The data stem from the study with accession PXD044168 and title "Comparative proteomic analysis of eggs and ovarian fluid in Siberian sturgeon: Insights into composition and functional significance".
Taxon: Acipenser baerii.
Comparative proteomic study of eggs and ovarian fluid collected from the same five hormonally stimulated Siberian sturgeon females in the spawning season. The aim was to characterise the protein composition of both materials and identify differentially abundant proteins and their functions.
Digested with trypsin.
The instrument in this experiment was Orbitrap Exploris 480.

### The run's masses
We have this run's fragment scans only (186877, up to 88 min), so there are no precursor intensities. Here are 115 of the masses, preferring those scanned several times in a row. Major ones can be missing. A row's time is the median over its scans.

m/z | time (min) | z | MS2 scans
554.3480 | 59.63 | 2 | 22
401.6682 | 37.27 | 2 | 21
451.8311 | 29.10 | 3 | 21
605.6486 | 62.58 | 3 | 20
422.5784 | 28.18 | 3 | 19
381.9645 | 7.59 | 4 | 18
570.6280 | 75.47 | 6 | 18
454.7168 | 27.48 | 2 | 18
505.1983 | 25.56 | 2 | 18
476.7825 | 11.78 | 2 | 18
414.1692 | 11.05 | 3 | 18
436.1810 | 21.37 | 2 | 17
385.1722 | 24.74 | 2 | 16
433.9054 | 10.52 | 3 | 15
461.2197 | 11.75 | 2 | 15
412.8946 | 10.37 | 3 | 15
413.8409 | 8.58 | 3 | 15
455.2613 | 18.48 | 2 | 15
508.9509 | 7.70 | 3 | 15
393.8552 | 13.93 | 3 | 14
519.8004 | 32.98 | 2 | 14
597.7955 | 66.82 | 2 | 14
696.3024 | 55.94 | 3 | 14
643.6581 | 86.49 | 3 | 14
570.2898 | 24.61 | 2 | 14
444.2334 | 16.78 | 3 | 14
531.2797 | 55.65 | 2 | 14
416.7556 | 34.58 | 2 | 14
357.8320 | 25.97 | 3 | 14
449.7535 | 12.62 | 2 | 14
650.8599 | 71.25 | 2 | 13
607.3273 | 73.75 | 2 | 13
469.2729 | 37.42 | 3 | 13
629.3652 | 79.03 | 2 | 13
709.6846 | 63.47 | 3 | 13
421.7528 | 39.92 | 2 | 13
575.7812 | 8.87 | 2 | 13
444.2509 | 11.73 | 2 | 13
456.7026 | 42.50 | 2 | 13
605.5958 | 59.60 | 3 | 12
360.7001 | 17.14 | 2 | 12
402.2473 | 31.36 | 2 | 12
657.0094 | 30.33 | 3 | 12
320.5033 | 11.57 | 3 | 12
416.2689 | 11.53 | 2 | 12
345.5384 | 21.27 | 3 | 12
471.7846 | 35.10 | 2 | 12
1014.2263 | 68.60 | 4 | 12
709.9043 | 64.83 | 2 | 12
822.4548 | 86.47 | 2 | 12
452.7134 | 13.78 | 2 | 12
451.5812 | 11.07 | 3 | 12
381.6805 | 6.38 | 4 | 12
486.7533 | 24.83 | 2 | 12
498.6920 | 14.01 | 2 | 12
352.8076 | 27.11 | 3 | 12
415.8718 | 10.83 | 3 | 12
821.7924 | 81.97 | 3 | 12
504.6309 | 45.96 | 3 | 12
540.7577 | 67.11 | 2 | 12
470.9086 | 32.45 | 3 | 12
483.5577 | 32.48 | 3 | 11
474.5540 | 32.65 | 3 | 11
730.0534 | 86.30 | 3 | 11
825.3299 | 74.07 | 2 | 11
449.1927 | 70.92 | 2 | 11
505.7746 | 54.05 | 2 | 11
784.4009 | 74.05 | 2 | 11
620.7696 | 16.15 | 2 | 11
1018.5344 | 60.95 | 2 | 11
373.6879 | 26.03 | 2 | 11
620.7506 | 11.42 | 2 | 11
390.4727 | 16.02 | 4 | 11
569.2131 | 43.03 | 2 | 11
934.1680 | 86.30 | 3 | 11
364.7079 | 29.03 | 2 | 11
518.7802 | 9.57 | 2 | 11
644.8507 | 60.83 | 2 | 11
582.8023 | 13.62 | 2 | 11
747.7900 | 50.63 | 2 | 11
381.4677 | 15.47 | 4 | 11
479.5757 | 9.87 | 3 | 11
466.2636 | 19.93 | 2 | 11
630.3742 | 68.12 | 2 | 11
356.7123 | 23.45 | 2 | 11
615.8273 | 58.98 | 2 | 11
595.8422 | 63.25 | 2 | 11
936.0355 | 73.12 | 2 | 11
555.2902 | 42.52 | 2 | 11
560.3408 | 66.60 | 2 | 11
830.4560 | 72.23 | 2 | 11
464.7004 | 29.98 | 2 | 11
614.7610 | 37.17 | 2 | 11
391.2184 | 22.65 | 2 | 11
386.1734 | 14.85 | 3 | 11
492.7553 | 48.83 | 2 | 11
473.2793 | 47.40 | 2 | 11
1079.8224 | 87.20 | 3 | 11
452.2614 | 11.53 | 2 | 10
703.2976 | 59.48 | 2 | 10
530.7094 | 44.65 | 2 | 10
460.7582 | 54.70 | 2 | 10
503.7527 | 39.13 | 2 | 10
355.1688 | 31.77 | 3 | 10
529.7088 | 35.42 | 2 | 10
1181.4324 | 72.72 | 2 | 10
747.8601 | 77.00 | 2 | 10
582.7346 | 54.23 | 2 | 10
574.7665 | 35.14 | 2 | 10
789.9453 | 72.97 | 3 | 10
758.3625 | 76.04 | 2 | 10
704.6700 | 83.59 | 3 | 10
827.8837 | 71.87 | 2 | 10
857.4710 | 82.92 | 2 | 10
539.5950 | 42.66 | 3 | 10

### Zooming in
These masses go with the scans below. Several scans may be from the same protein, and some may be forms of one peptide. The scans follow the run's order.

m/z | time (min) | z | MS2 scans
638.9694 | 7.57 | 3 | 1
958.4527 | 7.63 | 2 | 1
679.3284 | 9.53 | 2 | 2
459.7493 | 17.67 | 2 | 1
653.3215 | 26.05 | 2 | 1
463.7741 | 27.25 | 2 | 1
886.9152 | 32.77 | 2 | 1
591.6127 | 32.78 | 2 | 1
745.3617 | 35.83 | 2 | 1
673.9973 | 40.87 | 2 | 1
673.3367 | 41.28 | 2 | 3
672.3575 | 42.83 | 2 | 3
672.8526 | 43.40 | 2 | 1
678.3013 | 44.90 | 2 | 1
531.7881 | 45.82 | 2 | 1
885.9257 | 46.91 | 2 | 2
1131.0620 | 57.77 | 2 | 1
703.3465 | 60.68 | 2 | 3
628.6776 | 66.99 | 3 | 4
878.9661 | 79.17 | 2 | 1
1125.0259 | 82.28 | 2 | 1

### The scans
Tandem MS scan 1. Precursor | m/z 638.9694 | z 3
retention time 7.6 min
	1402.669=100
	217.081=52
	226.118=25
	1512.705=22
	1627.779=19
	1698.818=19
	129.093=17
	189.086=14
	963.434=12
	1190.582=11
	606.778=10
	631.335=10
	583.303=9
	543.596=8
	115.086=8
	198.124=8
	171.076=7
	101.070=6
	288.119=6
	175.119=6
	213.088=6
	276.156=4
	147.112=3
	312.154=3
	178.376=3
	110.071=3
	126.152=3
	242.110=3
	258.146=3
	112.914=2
Interpretation: TDAPQPDVKDDAEEKEK (90%)
Protein: Alpha-1,3-mannosyl-glycoprotein 4-beta-N-acetylglucosaminyltransferase B (EOD39_14626, A0A662YLG8, Acipenser ruthenus)
Fragment annotation: imm. Q (101.070) | y1 (147.112) | a2 (189.086) | internal PQ-CO (198.124) | internal PD (213.088) | b2 (217.081) | internal PQ (226.118) | y2-H2O (258.146) | y2 (276.156) | b3 (288.119) | internal PDV (312.154) | y8 (963.434) | y10 (1190.582) | y12 (1402.669) | y13-H2O (1512.705) | y14 (1627.779) | y15 (1698.818)

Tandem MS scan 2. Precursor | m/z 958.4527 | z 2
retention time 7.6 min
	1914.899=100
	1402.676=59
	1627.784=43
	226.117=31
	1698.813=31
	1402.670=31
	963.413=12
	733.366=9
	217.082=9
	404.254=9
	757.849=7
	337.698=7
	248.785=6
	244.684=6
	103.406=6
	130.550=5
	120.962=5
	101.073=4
Interpretation: TDAPQPDVKDDAEEKEK via the M+1 peak (90%)
Protein: Alpha-1,3-mannosyl-glycoprotein 4-beta-N-acetylglucosaminyltransferase B (EOD39_14626, A0A662YLG8, Acipenser ruthenus)
Fragment annotation: b2 (217.082) | y3 (404.254) | y6 (733.366) | y8 (963.413) | y12 (1402.670) | y14 (1627.784) | y15 (1698.813) | prec (1914.899)

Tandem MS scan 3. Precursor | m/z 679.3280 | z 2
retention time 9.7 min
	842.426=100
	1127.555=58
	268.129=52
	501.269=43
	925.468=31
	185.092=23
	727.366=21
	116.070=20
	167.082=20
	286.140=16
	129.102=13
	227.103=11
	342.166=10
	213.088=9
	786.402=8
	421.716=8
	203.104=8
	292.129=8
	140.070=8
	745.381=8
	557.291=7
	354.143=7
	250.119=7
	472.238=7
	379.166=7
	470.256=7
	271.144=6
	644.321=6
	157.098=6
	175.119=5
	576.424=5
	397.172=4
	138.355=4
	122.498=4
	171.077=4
Interpretation: ETPSTPTSSKPEP (99%)
Protein: ATP-dependent Clp protease proteolytic subunit (EOD39_19887, A0A444UX02, Acipenser ruthenus)
Fragment annotation: y1 (116.070) | internal PS-CO (157.098) | internal PS-H2O (167.082) | internal PS (185.092) | a2 (203.104) | b2-H2O (213.088) | y2-H2O (227.103) | internal TPS-H2O (268.129) | internal TPS (286.140) | y3 (342.166) | b4-H2O (397.172) | y8²⁺ (421.716) | y4 (470.256) | y9²⁺ (472.238) | y5 (557.291) | y6 (644.321) | y7-H2O (727.366) | y7 (745.381) | y8 (842.426) | y9-H2O (925.468) | y11 (1127.555)

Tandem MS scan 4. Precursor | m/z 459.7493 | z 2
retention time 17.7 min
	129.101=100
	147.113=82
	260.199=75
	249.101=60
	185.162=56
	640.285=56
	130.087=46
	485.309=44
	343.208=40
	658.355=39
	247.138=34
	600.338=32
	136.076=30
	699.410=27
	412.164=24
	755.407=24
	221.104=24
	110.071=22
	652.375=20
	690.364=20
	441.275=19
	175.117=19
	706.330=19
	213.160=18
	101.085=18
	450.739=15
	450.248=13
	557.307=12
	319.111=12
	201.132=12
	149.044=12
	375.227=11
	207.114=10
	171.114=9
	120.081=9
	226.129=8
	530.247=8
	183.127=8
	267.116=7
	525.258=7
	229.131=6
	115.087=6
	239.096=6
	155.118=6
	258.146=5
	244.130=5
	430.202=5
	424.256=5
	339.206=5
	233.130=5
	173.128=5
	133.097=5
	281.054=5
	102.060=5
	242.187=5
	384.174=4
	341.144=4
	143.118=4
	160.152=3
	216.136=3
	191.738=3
Interpretation: no reliable match

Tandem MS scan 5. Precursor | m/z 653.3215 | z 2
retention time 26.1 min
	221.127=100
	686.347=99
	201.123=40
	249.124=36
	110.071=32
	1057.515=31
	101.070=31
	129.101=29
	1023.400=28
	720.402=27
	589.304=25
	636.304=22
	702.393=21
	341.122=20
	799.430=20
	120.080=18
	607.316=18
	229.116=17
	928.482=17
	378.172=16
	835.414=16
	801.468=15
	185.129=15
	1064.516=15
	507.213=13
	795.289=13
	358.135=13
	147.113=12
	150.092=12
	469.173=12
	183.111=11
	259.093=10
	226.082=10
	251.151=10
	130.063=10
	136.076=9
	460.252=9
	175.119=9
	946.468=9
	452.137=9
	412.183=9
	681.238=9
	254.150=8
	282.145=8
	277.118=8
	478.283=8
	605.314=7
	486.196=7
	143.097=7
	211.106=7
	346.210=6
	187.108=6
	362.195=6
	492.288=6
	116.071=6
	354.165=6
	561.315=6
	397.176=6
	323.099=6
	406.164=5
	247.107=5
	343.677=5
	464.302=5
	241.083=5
Interpretation: TFEELPENAQK (99%)
Protein: Adenylosuccinate synthetase (EOD39_12782, A0A662YR80, Acipenser ruthenus)
Fragment annotation: imm. Q (101.070) | imm. F (120.080) | y1-H2O (129.101) | y1 (147.113) | a2 (221.127) | b2 (249.124) | y6²⁺ (343.677) | y3 (346.210) | b3 (378.172) | internal FEE (406.164) | internal PENA (412.183) | y4 (460.252) | b4 (507.213) | y5 (589.304) | y6 (686.347) | y7 (799.430) | y8 (928.482) | y9 (1057.515)

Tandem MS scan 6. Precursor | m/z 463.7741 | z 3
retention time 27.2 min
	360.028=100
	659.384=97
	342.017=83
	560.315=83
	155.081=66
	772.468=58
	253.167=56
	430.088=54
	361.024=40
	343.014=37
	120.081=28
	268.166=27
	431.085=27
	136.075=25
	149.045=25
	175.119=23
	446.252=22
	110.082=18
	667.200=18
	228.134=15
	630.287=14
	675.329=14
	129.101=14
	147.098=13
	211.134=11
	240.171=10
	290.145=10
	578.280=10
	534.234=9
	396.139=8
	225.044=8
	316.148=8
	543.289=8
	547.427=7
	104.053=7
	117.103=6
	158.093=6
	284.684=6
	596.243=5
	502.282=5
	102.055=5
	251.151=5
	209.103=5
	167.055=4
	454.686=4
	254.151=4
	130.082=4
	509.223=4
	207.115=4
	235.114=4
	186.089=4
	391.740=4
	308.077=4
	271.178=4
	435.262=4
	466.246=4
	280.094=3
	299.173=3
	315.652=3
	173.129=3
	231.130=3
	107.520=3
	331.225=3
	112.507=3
Interpretation: unassigned

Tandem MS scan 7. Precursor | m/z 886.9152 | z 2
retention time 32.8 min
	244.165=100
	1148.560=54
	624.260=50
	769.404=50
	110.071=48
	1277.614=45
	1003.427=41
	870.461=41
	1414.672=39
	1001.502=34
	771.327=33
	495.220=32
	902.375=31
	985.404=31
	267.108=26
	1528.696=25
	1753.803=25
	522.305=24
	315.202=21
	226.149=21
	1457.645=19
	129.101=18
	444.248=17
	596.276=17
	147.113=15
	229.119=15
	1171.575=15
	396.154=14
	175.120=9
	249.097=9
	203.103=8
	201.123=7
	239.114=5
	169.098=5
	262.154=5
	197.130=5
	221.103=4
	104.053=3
Interpretation: VEEHEFMTPVEEAPK via the M+1 peak (99%)
Protein: Rho GDP-dissociation inhibitor 2-like isoform X1 (ARHGDIB, A0AAD8G6F1, Acipenser oxyrinchus)
Fragment annotation: imm. M (104.053) | imm. H (110.071) | y1-H2O (129.101) | y1 (147.113) | internal AP (169.098) | internal PV (197.130) | a2 (201.123) | b2 (229.119) | internal EH-CO (239.114) | y2 (244.165) | internal EH-H2O (249.097) | internal EH (267.108) | y3 (315.202) | internal EEH (396.154) | y4 (444.248) | b4 (495.220) | b5 (624.260) | y7 (769.404) | b6 (771.327) | y8 (870.461) | b7 (902.375) | b8-H2O (985.404) | y9 (1001.502) | b8 (1003.427) | y10 (1148.560) | y11 (1277.614) | y12 (1414.672) | b12 (1457.645)

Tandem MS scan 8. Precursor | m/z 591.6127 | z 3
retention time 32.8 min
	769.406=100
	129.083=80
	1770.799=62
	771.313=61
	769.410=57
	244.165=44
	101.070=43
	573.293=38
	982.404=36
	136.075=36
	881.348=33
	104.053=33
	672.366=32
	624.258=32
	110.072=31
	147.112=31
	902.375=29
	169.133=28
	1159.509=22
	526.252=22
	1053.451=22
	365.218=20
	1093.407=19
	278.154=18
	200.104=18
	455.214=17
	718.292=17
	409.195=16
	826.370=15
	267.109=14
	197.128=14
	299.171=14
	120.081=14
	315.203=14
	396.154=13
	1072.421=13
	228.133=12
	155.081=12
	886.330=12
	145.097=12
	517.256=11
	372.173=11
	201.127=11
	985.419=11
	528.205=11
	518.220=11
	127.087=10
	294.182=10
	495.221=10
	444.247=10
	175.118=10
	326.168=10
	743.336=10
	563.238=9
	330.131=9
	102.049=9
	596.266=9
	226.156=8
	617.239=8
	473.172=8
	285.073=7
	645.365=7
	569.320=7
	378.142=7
Interpretation: VEEHEFMTPVEEAPK via the M+1 peak (99%)
Protein: Rho GDP-dissociation inhibitor 2-like isoform X1 (ARHGDIB, A0AAD8G6F1, Acipenser oxyrinchus)
Fragment annotation: imm. M (104.053) | imm. H (110.072) | imm. F (120.081) | y1 (147.112) | a2 (201.127) | y2-H2O (226.156) | y2 (244.165) | y3 (315.203) | internal EEA (330.131) | internal EEH-H2O (378.142) | internal EEH (396.154) | y4 (444.247) | internal PVEE (455.214) | b4 (495.221) | internal PVEEA (526.252) | y5 (573.293) | a5 (596.266) | b5 (624.258) | y6 (672.366) | y7 (769.410) | b7 (902.375) | b8-H2O (985.419)

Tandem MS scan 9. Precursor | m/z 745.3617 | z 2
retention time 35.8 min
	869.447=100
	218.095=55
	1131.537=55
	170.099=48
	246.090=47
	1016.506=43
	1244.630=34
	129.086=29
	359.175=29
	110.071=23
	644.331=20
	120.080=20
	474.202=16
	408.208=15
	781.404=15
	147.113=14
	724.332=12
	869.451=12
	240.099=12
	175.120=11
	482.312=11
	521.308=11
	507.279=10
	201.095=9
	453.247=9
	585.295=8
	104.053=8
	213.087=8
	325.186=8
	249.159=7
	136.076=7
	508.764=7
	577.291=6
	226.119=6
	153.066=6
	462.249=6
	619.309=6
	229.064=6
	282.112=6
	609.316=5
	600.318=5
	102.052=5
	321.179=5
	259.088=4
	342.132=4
Interpretation: NMLDFPQHVSSSK (99%)
Protein: Thimet oligopeptidase (Thop1, A0AAD8CK56, Acipenser oxyrinchus)
Fragment annotation: imm. M (104.053) | imm. H (110.071) | imm. F (120.080) | y1 (147.113) | a2 (218.095) | internal PQ (226.119) | b2-NH3 (229.064) | b2 (246.090) | y3 (321.179) | b3 (359.175) | y4 (408.208) | internal PQHV (462.249) | b4 (474.202) | y5 (507.279) | y9²⁺ (508.764) | y6 (644.331) | y8 (869.447) | y9 (1016.506) | y10 (1131.537) | y11 (1244.630)

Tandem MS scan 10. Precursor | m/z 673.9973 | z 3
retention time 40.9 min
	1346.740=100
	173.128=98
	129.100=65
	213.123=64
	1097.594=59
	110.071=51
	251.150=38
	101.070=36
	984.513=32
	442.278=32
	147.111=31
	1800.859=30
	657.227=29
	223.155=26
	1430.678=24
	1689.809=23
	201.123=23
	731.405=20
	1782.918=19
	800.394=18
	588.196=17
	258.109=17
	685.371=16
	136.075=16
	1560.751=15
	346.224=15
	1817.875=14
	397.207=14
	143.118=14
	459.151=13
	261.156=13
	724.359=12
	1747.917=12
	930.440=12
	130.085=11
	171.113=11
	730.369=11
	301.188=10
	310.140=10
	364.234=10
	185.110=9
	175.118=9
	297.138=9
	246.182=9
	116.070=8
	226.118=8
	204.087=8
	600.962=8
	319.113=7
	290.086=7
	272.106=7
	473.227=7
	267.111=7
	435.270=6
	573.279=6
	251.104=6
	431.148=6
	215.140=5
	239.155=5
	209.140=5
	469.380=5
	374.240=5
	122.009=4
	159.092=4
Interpretation: SLQ[Deamidated]EIQELDKEDESLNK via the M+1 peak (40%); alternatively SLQEIQELDKEDESLNK via the M+2 peak (10%); alternatively SLQEIQ[Deamidated]ELDKEDESLNK via the M+1 peak (10%); alternatively other (40%)
Protein: Rho GDP-dissociation inhibitor 2-like isoform X1 (ARHGDIB, A0AAD8G6F1, Acipenser oxyrinchus), if the peptide is right
Fragment annotation for the first candidate: imm. Q (101.070) | y1-NH3 (130.085) | y1 (147.111) | a2 (173.128) | b2 (201.123) | y2 (261.156) | y3 (374.240) | y8-NH3²⁺ (473.227) | y5-NH3 (573.279) | y12²⁺ (724.359) | y12-NH3 (1430.678) | y13 (1560.751) | y14 (1689.809) | y15-H2O (1800.859)

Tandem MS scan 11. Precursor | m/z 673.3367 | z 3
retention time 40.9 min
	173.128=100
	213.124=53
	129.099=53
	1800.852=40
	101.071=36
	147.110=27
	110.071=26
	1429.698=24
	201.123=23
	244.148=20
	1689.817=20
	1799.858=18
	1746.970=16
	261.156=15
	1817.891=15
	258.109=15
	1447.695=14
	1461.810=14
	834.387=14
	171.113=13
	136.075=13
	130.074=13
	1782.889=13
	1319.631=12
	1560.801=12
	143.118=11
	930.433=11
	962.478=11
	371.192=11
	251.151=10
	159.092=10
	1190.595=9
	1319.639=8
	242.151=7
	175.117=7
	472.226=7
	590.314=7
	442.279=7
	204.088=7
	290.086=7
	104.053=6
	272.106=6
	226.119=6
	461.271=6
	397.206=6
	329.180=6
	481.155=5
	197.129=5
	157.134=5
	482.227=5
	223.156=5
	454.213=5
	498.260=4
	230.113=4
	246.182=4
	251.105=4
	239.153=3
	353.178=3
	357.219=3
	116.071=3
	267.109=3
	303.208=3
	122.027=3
Interpretation: SLQEIQELDKEDESLNK (99%)
Protein: Rho GDP-dissociation inhibitor 2-like isoform X1 (ARHGDIB, A0AAD8G6F1, Acipenser oxyrinchus)
Fragment annotation: imm. Q (101.071) | y1 (147.110) | a2 (173.128) | b2 (201.123) | internal QE-CO (230.113) | internal LQ (242.151) | internal QE (258.109) | y2 (261.156) | b3 (329.180) | y6²⁺ (353.178) | y3-NH3 (357.219) | internal LQE (371.192) | y4 (461.271) | y5 (590.314) | y7 (834.387) | y8 (962.478) | y10 (1190.595) | y11 (1319.631) | y12-H2O (1429.698) | y12 (1447.695) | y13 (1560.801) | y14 (1689.817) | y15-H2O (1799.858) | y15-NH3 (1800.852) | y15 (1817.891)

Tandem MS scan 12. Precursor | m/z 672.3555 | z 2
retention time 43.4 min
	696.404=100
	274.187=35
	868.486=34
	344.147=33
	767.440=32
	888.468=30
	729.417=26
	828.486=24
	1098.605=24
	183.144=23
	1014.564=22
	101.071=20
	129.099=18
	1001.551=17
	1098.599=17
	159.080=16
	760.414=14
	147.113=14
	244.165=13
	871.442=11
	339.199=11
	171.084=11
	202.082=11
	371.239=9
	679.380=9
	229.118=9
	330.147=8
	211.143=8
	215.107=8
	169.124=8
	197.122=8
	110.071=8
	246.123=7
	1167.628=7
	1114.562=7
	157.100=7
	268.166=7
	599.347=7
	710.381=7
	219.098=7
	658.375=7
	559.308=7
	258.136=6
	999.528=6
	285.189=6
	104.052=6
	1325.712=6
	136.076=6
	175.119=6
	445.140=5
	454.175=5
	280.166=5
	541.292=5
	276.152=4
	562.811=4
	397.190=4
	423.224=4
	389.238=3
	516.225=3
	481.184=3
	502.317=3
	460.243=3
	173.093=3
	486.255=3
Interpretation: TGSPIQEELLEK (99%)
Protein: Thimet oligopeptidase (Thop1, A0AAD8CK56, Acipenser oxyrinchus)
Fragment annotation: imm. Q (101.071) | y1 (147.113) | y2 (276.152) | y3 (389.238) | y4 (502.317) | y9-NH3²⁺ (541.292) | y6 (760.414) | y7-NH3 (871.442) | y7 (888.468) | y8 (1001.551) | y9 (1098.605) | y10-H2O (1167.628)

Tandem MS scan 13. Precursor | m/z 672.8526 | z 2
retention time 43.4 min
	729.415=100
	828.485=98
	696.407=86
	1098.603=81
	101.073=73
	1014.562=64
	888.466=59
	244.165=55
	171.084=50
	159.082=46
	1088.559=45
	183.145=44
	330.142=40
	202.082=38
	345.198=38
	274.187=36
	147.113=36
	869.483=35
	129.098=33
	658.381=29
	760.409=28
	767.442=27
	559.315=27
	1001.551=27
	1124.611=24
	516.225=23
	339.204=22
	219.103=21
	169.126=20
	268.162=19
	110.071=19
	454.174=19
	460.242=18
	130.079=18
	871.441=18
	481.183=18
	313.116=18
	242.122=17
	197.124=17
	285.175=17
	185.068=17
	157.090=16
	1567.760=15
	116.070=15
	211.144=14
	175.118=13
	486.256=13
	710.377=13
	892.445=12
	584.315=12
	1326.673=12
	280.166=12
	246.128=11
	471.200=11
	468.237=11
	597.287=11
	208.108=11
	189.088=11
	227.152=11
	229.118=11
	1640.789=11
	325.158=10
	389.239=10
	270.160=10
Interpretation: TGSPIQEELLEK via the M+1 peak (90%)
Protein: Thimet oligopeptidase (Thop1, A0AAD8CK56, Acipenser oxyrinchus)
Fragment annotation: y1 (147.113) | y3 (389.239) | y6 (760.409) | y7-NH3 (871.441) | y7 (888.466) | y8 (1001.551) | y9 (1098.603)

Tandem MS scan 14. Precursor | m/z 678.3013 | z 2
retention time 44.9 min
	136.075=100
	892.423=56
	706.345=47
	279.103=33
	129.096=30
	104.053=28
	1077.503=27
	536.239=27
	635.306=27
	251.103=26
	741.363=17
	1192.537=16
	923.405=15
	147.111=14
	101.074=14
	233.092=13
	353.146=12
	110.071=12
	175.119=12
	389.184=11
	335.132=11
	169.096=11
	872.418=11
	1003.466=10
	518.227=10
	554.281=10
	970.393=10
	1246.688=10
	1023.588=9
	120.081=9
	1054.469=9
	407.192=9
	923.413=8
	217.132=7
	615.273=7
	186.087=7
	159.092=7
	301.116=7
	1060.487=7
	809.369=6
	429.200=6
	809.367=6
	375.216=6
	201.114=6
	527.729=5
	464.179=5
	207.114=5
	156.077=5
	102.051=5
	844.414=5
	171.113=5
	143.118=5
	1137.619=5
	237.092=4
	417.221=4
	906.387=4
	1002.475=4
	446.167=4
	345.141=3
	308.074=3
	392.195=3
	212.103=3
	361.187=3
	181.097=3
Interpretation: YDGQWAVEEMK (99%)
Protein: Alpha-1,3-mannosyl-glycoprotein 4-beta-N-acetylglucosaminyltransferase B (EOD39_14626, A0A662YLG8, Acipenser ruthenus)
Fragment annotation: imm. M (104.053) | imm. Y (136.075) | internal AV-CO (143.118) | y1 (147.111) | imm. W (159.092) | internal AV (171.113) | internal GQ (186.087) | a2 (251.103) | b2 (279.103) | internal DGQ (301.116) | y3-H2O (389.184) | y3 (407.192) | internal AVEE (429.200) | b4-H2O (446.167) | b4 (464.179) | y4-H2O (518.227) | y4 (536.239) | y5 (635.306) | y6 (706.345) | y7 (892.423) | y8-H2O (1002.475) | y8-NH3 (1003.466) | y9-NH3 (1060.487) | y9 (1077.503) | y10 (1192.537)

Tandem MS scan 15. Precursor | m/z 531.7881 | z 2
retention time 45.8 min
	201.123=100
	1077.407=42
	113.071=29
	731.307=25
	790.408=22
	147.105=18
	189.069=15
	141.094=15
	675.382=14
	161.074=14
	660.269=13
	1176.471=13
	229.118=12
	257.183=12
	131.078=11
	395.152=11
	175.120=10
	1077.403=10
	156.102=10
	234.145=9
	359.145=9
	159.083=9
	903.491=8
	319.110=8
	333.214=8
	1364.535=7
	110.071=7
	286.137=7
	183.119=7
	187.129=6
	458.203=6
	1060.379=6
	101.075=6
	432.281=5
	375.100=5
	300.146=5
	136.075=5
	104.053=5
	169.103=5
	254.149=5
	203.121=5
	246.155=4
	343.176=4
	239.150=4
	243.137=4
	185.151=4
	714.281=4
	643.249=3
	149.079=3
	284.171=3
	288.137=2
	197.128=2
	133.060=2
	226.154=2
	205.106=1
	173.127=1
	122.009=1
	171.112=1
Interpretation: GTLDGWVVSK via the M+1 peak (90%)
Protein: Alpha-1,3-mannosyl-glycoprotein 4-beta-N-acetylglucosaminyltransferase B (EOD39_14626, A0A662YLG8, Acipenser ruthenus)
Fragment annotation: y2 (234.145) | b3-H2O (254.149) | y3 (333.214) | y4 (432.281) | y6 (675.382) | y7 (790.408) | y8 (903.491)

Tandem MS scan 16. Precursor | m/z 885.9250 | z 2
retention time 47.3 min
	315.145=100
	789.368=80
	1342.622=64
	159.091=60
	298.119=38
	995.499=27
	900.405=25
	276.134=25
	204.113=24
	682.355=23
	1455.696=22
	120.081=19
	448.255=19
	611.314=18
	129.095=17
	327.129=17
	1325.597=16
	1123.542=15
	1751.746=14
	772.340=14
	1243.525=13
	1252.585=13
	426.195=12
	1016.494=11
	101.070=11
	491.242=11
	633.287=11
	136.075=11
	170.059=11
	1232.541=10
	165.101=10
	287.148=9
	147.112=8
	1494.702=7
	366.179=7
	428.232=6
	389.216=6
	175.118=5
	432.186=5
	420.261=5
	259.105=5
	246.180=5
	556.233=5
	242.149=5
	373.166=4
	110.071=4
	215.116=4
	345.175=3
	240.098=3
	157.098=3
Interpretation: FQLEEGAPVWHDDVK via the M+1 peak (99%)
Protein: Thimet oligopeptidase (Thop1, A0AAD8CK56, Acipenser oxyrinchus)
Fragment annotation: imm. Q (101.070) | imm. H (110.071) | imm. F (120.081) | y1 (147.112) | imm. W (159.091) | y2 (246.180) | b2-NH3 (259.105) | b2 (276.134) | b3 (389.216) | y8 (995.499) | y10 (1123.542) | y11 (1252.585) | y13 (1494.702)

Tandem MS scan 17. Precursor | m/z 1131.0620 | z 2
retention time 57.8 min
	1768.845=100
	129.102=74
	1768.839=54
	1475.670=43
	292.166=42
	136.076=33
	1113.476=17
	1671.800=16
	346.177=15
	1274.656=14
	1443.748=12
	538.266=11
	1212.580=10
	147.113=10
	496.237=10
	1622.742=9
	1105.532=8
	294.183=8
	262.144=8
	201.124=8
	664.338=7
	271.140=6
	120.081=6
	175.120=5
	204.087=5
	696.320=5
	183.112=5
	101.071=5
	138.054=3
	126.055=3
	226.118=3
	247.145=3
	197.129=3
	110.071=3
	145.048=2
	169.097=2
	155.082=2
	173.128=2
Interpretation: VTYKPPVPTGDVYFAESFDK via the M+1 peak (90%)
Protein: Alpha-1,3-mannosyl-glycoprotein 4-beta-N-acetylglucosaminyltransferase B (EOD39_14626, A0A662YLG8, Acipenser ruthenus)
Fragment annotation: imm. F (120.081) | y1-H2O (129.102) | imm. Y (136.076) | y1 (147.113) | a2 (173.128) | b2-H2O (183.112) | internal PV (197.129) | b2 (201.124) | y2 (262.144) | internal YK (292.166) | internal PPV (294.183) | b3-H2O (346.177) | y4 (496.237) | y6 (696.320) | y9 (1105.532) | y13 (1475.670) | y15 (1671.800) | y16 (1768.845)

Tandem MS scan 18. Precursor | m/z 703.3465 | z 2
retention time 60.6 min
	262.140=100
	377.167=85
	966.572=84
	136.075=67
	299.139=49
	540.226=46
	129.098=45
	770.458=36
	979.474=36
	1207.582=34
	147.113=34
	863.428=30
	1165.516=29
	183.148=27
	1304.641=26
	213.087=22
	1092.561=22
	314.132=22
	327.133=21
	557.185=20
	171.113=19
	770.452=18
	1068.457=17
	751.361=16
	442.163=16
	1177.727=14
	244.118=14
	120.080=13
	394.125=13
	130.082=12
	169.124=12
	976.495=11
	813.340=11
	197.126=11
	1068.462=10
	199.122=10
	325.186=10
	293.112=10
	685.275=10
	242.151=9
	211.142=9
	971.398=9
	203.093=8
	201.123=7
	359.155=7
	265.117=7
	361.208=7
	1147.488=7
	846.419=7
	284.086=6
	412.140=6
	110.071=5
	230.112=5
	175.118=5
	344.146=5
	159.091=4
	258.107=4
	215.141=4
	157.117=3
Interpretation: TPDLDLDQFVDK (99%)
Protein: Alpha-1,3-mannosyl-glycoprotein 4-beta-N-acetylglucosaminyltransferase B (EOD39_14626, A0A662YLG8, Acipenser ruthenus)
Fragment annotation: imm. F (120.080) | y1 (147.113) | a2 (171.113) | y2 (262.140) | b3 (314.132) | internal DLD (344.146) | y3 (361.208) | y6 (751.361) | y8 (979.474) | y9 (1092.561) | y10 (1207.582) | y11 (1304.641)

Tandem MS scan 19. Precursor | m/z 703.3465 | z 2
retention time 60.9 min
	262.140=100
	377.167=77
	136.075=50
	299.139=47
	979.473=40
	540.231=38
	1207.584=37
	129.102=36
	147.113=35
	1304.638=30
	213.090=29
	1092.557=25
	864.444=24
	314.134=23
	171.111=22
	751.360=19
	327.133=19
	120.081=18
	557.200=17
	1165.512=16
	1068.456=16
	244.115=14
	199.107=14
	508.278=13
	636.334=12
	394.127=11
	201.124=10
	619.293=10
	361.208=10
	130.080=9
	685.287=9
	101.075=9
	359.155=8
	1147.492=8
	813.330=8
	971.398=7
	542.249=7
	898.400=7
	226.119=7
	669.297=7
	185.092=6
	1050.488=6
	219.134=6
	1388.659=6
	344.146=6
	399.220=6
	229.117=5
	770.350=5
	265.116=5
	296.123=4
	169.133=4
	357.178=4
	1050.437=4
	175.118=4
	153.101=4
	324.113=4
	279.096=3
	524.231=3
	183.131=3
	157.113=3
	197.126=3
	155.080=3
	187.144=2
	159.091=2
Same precursor as scan 18 and at about the same time. The peaks in common include that scan's y1, y2, y3, y6, y8, y9, y10 and y11.
Interpretation: TPDLDLDQFVDK (99%)
Protein: Alpha-1,3-mannosyl-glycoprotein 4-beta-N-acetylglucosaminyltransferase B (EOD39_14626, A0A662YLG8, Acipenser ruthenus)
Fragment annotation: imm. F (120.081) | y1-H2O (129.102) | y1 (147.113) | a2 (171.111) | b2 (199.107) | internal DL-CO (201.124) | internal DL (229.117) | y2 (262.140) | b3-H2O (296.123) | b3 (314.134) | internal DLD (344.146) | internal LDQ (357.178) | y3 (361.208) | y4 (508.278) | b5-H2O (524.231) | b5 (542.249) | y5 (636.334) | y6 (751.360) | b7 (770.350) | y7 (864.444) | y8 (979.473) | y9 (1092.557) | y10 (1207.584) | y11 (1304.638)

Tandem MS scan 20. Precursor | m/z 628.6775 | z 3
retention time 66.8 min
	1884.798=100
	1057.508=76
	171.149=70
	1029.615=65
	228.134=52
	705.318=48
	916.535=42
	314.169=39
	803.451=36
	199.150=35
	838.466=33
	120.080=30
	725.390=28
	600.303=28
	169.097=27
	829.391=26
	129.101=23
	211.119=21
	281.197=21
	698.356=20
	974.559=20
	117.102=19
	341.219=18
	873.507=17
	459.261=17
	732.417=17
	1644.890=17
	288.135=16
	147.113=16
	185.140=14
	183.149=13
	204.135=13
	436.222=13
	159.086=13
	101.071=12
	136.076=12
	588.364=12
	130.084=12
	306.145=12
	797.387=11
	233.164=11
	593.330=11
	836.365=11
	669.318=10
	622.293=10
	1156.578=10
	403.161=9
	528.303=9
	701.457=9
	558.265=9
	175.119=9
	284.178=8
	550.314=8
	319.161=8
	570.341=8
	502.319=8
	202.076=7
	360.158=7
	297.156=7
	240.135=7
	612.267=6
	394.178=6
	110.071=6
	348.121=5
Interpretation: APAPITMDLTGDLEALKK (90%)
Protein: Rho GDP-dissociation inhibitor 2-like isoform X1 (ARHGDIB, A0AAD8G6F1, Acipenser oxyrinchus)
Fragment annotation: y1-H2O (129.101) | y1 (147.113) | b2 (169.097) | b3 (240.135) | y6 (701.457) | b8 (797.387) | y8 (873.507) | y9 (974.559) | y15 (1644.890)
Likely co-fragmented peptide: VVDLMVYMASK [z=2] - b3 (314.169) | y4 (436.222) | y6 (698.356) | y7 (829.391) | y9 (1057.508) | y10 (1156.578)

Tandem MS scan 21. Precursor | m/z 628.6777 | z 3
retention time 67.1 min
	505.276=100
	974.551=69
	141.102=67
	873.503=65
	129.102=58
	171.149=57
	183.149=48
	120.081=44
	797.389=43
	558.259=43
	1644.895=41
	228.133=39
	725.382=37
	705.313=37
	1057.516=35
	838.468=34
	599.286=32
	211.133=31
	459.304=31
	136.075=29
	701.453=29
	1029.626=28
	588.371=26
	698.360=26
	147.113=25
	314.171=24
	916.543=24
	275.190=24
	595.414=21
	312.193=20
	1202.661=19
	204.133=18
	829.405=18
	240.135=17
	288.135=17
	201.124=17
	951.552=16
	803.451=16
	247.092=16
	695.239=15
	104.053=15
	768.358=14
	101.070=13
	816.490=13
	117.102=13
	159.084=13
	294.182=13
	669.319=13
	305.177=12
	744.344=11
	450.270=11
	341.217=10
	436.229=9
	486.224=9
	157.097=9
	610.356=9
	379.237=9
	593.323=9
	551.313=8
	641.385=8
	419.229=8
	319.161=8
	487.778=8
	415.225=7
Same precursor as scan 20 and at about the same time. Recurring here: scan 20's b3, b8, y1, y6, y8, y9 and y15.
Interpretation: APAPITMDLTGDLEALKK (99%)
Protein: Rho GDP-dissociation inhibitor 2-like isoform X1 (ARHGDIB, A0AAD8G6F1, Acipenser oxyrinchus)
Fragment annotation: imm. M (104.053) | y1-H2O (129.102) | a2 (141.102) | y1 (147.113) | b3 (240.135) | internal PIT-H2O (294.182) | internal PIT (312.193) | internal LEA (314.171) | b5 (450.270) | y9²⁺ (487.778) | b6 (551.313) | internal PITMD (558.259) | y5 (588.371) | y11-NH3²⁺ (593.323) | y6 (701.453) | b8 (797.389) | y7 (816.490) | y8 (873.503) | y9 (974.551) | y11 (1202.661) | y15 (1644.895)

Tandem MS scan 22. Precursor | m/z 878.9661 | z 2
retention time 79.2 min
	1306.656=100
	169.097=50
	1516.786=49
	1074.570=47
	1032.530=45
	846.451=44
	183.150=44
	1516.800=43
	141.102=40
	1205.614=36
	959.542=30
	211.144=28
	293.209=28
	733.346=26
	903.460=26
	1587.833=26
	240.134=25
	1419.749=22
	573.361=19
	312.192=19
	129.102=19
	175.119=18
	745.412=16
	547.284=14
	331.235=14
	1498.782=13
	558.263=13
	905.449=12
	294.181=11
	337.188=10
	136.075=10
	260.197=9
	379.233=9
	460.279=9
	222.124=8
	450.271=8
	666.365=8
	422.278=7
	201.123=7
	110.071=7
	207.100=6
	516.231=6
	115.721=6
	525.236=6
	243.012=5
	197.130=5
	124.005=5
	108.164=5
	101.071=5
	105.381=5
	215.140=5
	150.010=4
Interpretation: APAPITMDLTGDLEALK via the M+1 peak (99%)
Protein: Rho GDP-dissociation inhibitor 2-like isoform X1 (ARHGDIB, A0AAD8G6F1, Acipenser oxyrinchus)
Fragment annotation: y1-H2O (129.102) | a2 (141.102) | b2 (169.097) | internal PI-CO (183.150) | internal IT-H2O (197.130) | internal PI (211.144) | internal IT (215.140) | b3-H2O (222.124) | b3 (240.134) | y2 (260.197) | internal PIT-H2O (294.181) | internal PIT (312.192) | y3 (331.235) | b4 (337.188) | internal PAPI (379.233) | a5 (422.278) | b5 (450.271) | y4 (460.279) | internal PITMD (558.263) | y5 (573.361) | y7 (745.412) | y8 (846.451) | y9 (959.542) | y10 (1074.570) | y11 (1205.614) | y12 (1306.656) | y13 (1419.749) | y14-H2O (1498.782) | y14 (1516.786) | y15 (1587.833)

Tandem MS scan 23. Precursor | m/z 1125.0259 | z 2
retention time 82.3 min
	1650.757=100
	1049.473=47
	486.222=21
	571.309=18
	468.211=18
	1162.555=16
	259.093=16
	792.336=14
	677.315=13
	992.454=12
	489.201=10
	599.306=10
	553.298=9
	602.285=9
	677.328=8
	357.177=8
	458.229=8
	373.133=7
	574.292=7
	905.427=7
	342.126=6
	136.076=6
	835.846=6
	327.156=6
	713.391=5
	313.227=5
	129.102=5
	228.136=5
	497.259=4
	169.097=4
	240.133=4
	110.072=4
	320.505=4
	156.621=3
Interpretation: EELGGLPEDFLGSLDTQEDGK (90%)
Protein: Thimet oligopeptidase (Thop1, A0AAD8CK56, Acipenser oxyrinchus)
Fragment annotation: y1-H2O (129.102) | internal LGG (228.136) | b2 (259.093) | internal ELGG (357.177) | internal QED (373.133) | b5-H2O (468.211) | b5 (486.222) | internal PEDF (489.201) | a6 (571.309) | b6 (599.306) | internal PEDFL (602.285) | y6 (677.315) | y7 (792.336) | y8 (905.427) | y9 (992.454) | y10 (1049.473) | y11 (1162.555) | y15 (1650.757)

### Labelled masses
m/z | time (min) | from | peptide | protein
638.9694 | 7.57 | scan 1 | TDAPQPDVKDDAEEKEK | Alpha-1,3-mannosyl-glycoprotein 4-beta-N-acetylglucosaminyltransferase B (A0A662YLG8)
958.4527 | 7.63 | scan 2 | TDAPQPDVKDDAEEKEK via the M+1 peak | Alpha-1,3-mannosyl-glycoprotein 4-beta-N-acetylglucosaminyltransferase B (A0A662YLG8)
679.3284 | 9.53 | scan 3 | ETPSTPTSSKPEP | ATP-dependent Clp protease proteolytic subunit (A0A444UX02)
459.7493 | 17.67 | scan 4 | unassigned | -
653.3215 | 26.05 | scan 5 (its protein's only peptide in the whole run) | TFEELPENAQK | Adenylosuccinate synthetase (A0A662YR80) (rests on one peptide)
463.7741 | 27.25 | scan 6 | unassigned | -
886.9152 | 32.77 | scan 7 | VEEHEFMTPVEEAPK via the M+1 peak | ARHGDIB
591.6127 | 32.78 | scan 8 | VEEHEFMTPVEEAPK via the M+1 peak | ARHGDIB
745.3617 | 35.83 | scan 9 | NMLDFPQHVSSSK | Thop1
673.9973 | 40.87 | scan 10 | SLQ[Deamidated]EIQELDKEDESLNK via the M+1 peak (only a guess) | ARHGDIB, if the peptide is right
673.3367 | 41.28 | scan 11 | SLQEIQELDKEDESLNK | ARHGDIB
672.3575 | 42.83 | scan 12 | TGSPIQEELLEK | Thop1
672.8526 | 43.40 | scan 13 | TGSPIQEELLEK via the M+1 peak | Thop1
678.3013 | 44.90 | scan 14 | YDGQWAVEEMK | Alpha-1,3-mannosyl-glycoprotein 4-beta-N-acetylglucosaminyltransferase B (A0A662YLG8)
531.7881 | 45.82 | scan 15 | GTLDGWVVSK via the M+1 peak | Alpha-1,3-mannosyl-glycoprotein 4-beta-N-acetylglucosaminyltransferase B (A0A662YLG8)
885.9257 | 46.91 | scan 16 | FQLEEGAPVWHDDVK via the M+1 peak | Thop1
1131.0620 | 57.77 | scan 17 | VTYKPPVPTGDVYFAESFDK via the M+1 peak | Alpha-1,3-mannosyl-glycoprotein 4-beta-N-acetylglucosaminyltransferase B (A0A662YLG8)
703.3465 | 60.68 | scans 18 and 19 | TPDLDLDQFVDK | Alpha-1,3-mannosyl-glycoprotein 4-beta-N-acetylglucosaminyltransferase B (A0A662YLG8)
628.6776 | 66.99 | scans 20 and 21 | APAPITMDLTGDLEALKK | ARHGDIB
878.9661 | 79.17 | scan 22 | APAPITMDLTGDLEALK via the M+1 peak | ARHGDIB
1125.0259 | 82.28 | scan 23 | EELGGLPEDFLGSLDTQEDGK | Thop1

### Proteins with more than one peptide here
- Scans 1, 2, 14, 15, 17, 18 and 19: 5 peptides of Alpha-1,3-mannosyl-glycoprotein 4-beta-N-acetylglucosaminyltransferase B (EOD39_14626, A0A662YLG8, Acipenser ruthenus). These scans cover residues 576-605, 618-628, 689-700 and 1035-1051 of its 1140 residues.
- Scans 7, 8, 11, 20, 21 and 22: 4 peptides of Rho GDP-dissociation inhibitor 2-like isoform X1 (ARHGDIB, A0AAD8G6F1, Acipenser oxyrinchus). These scans cover residues 53-69, 101-118 and 172-186 of its 223 residues. Scan 10 may belong here too.
- Scans 9, 12, 13, 16 and 23: 4 peptides of Thimet oligopeptidase (Thop1, A0AAD8CK56, Acipenser oxyrinchus). These scans cover residues 82-94, 196-216, 383-397 and 529-540 of its 691 residues.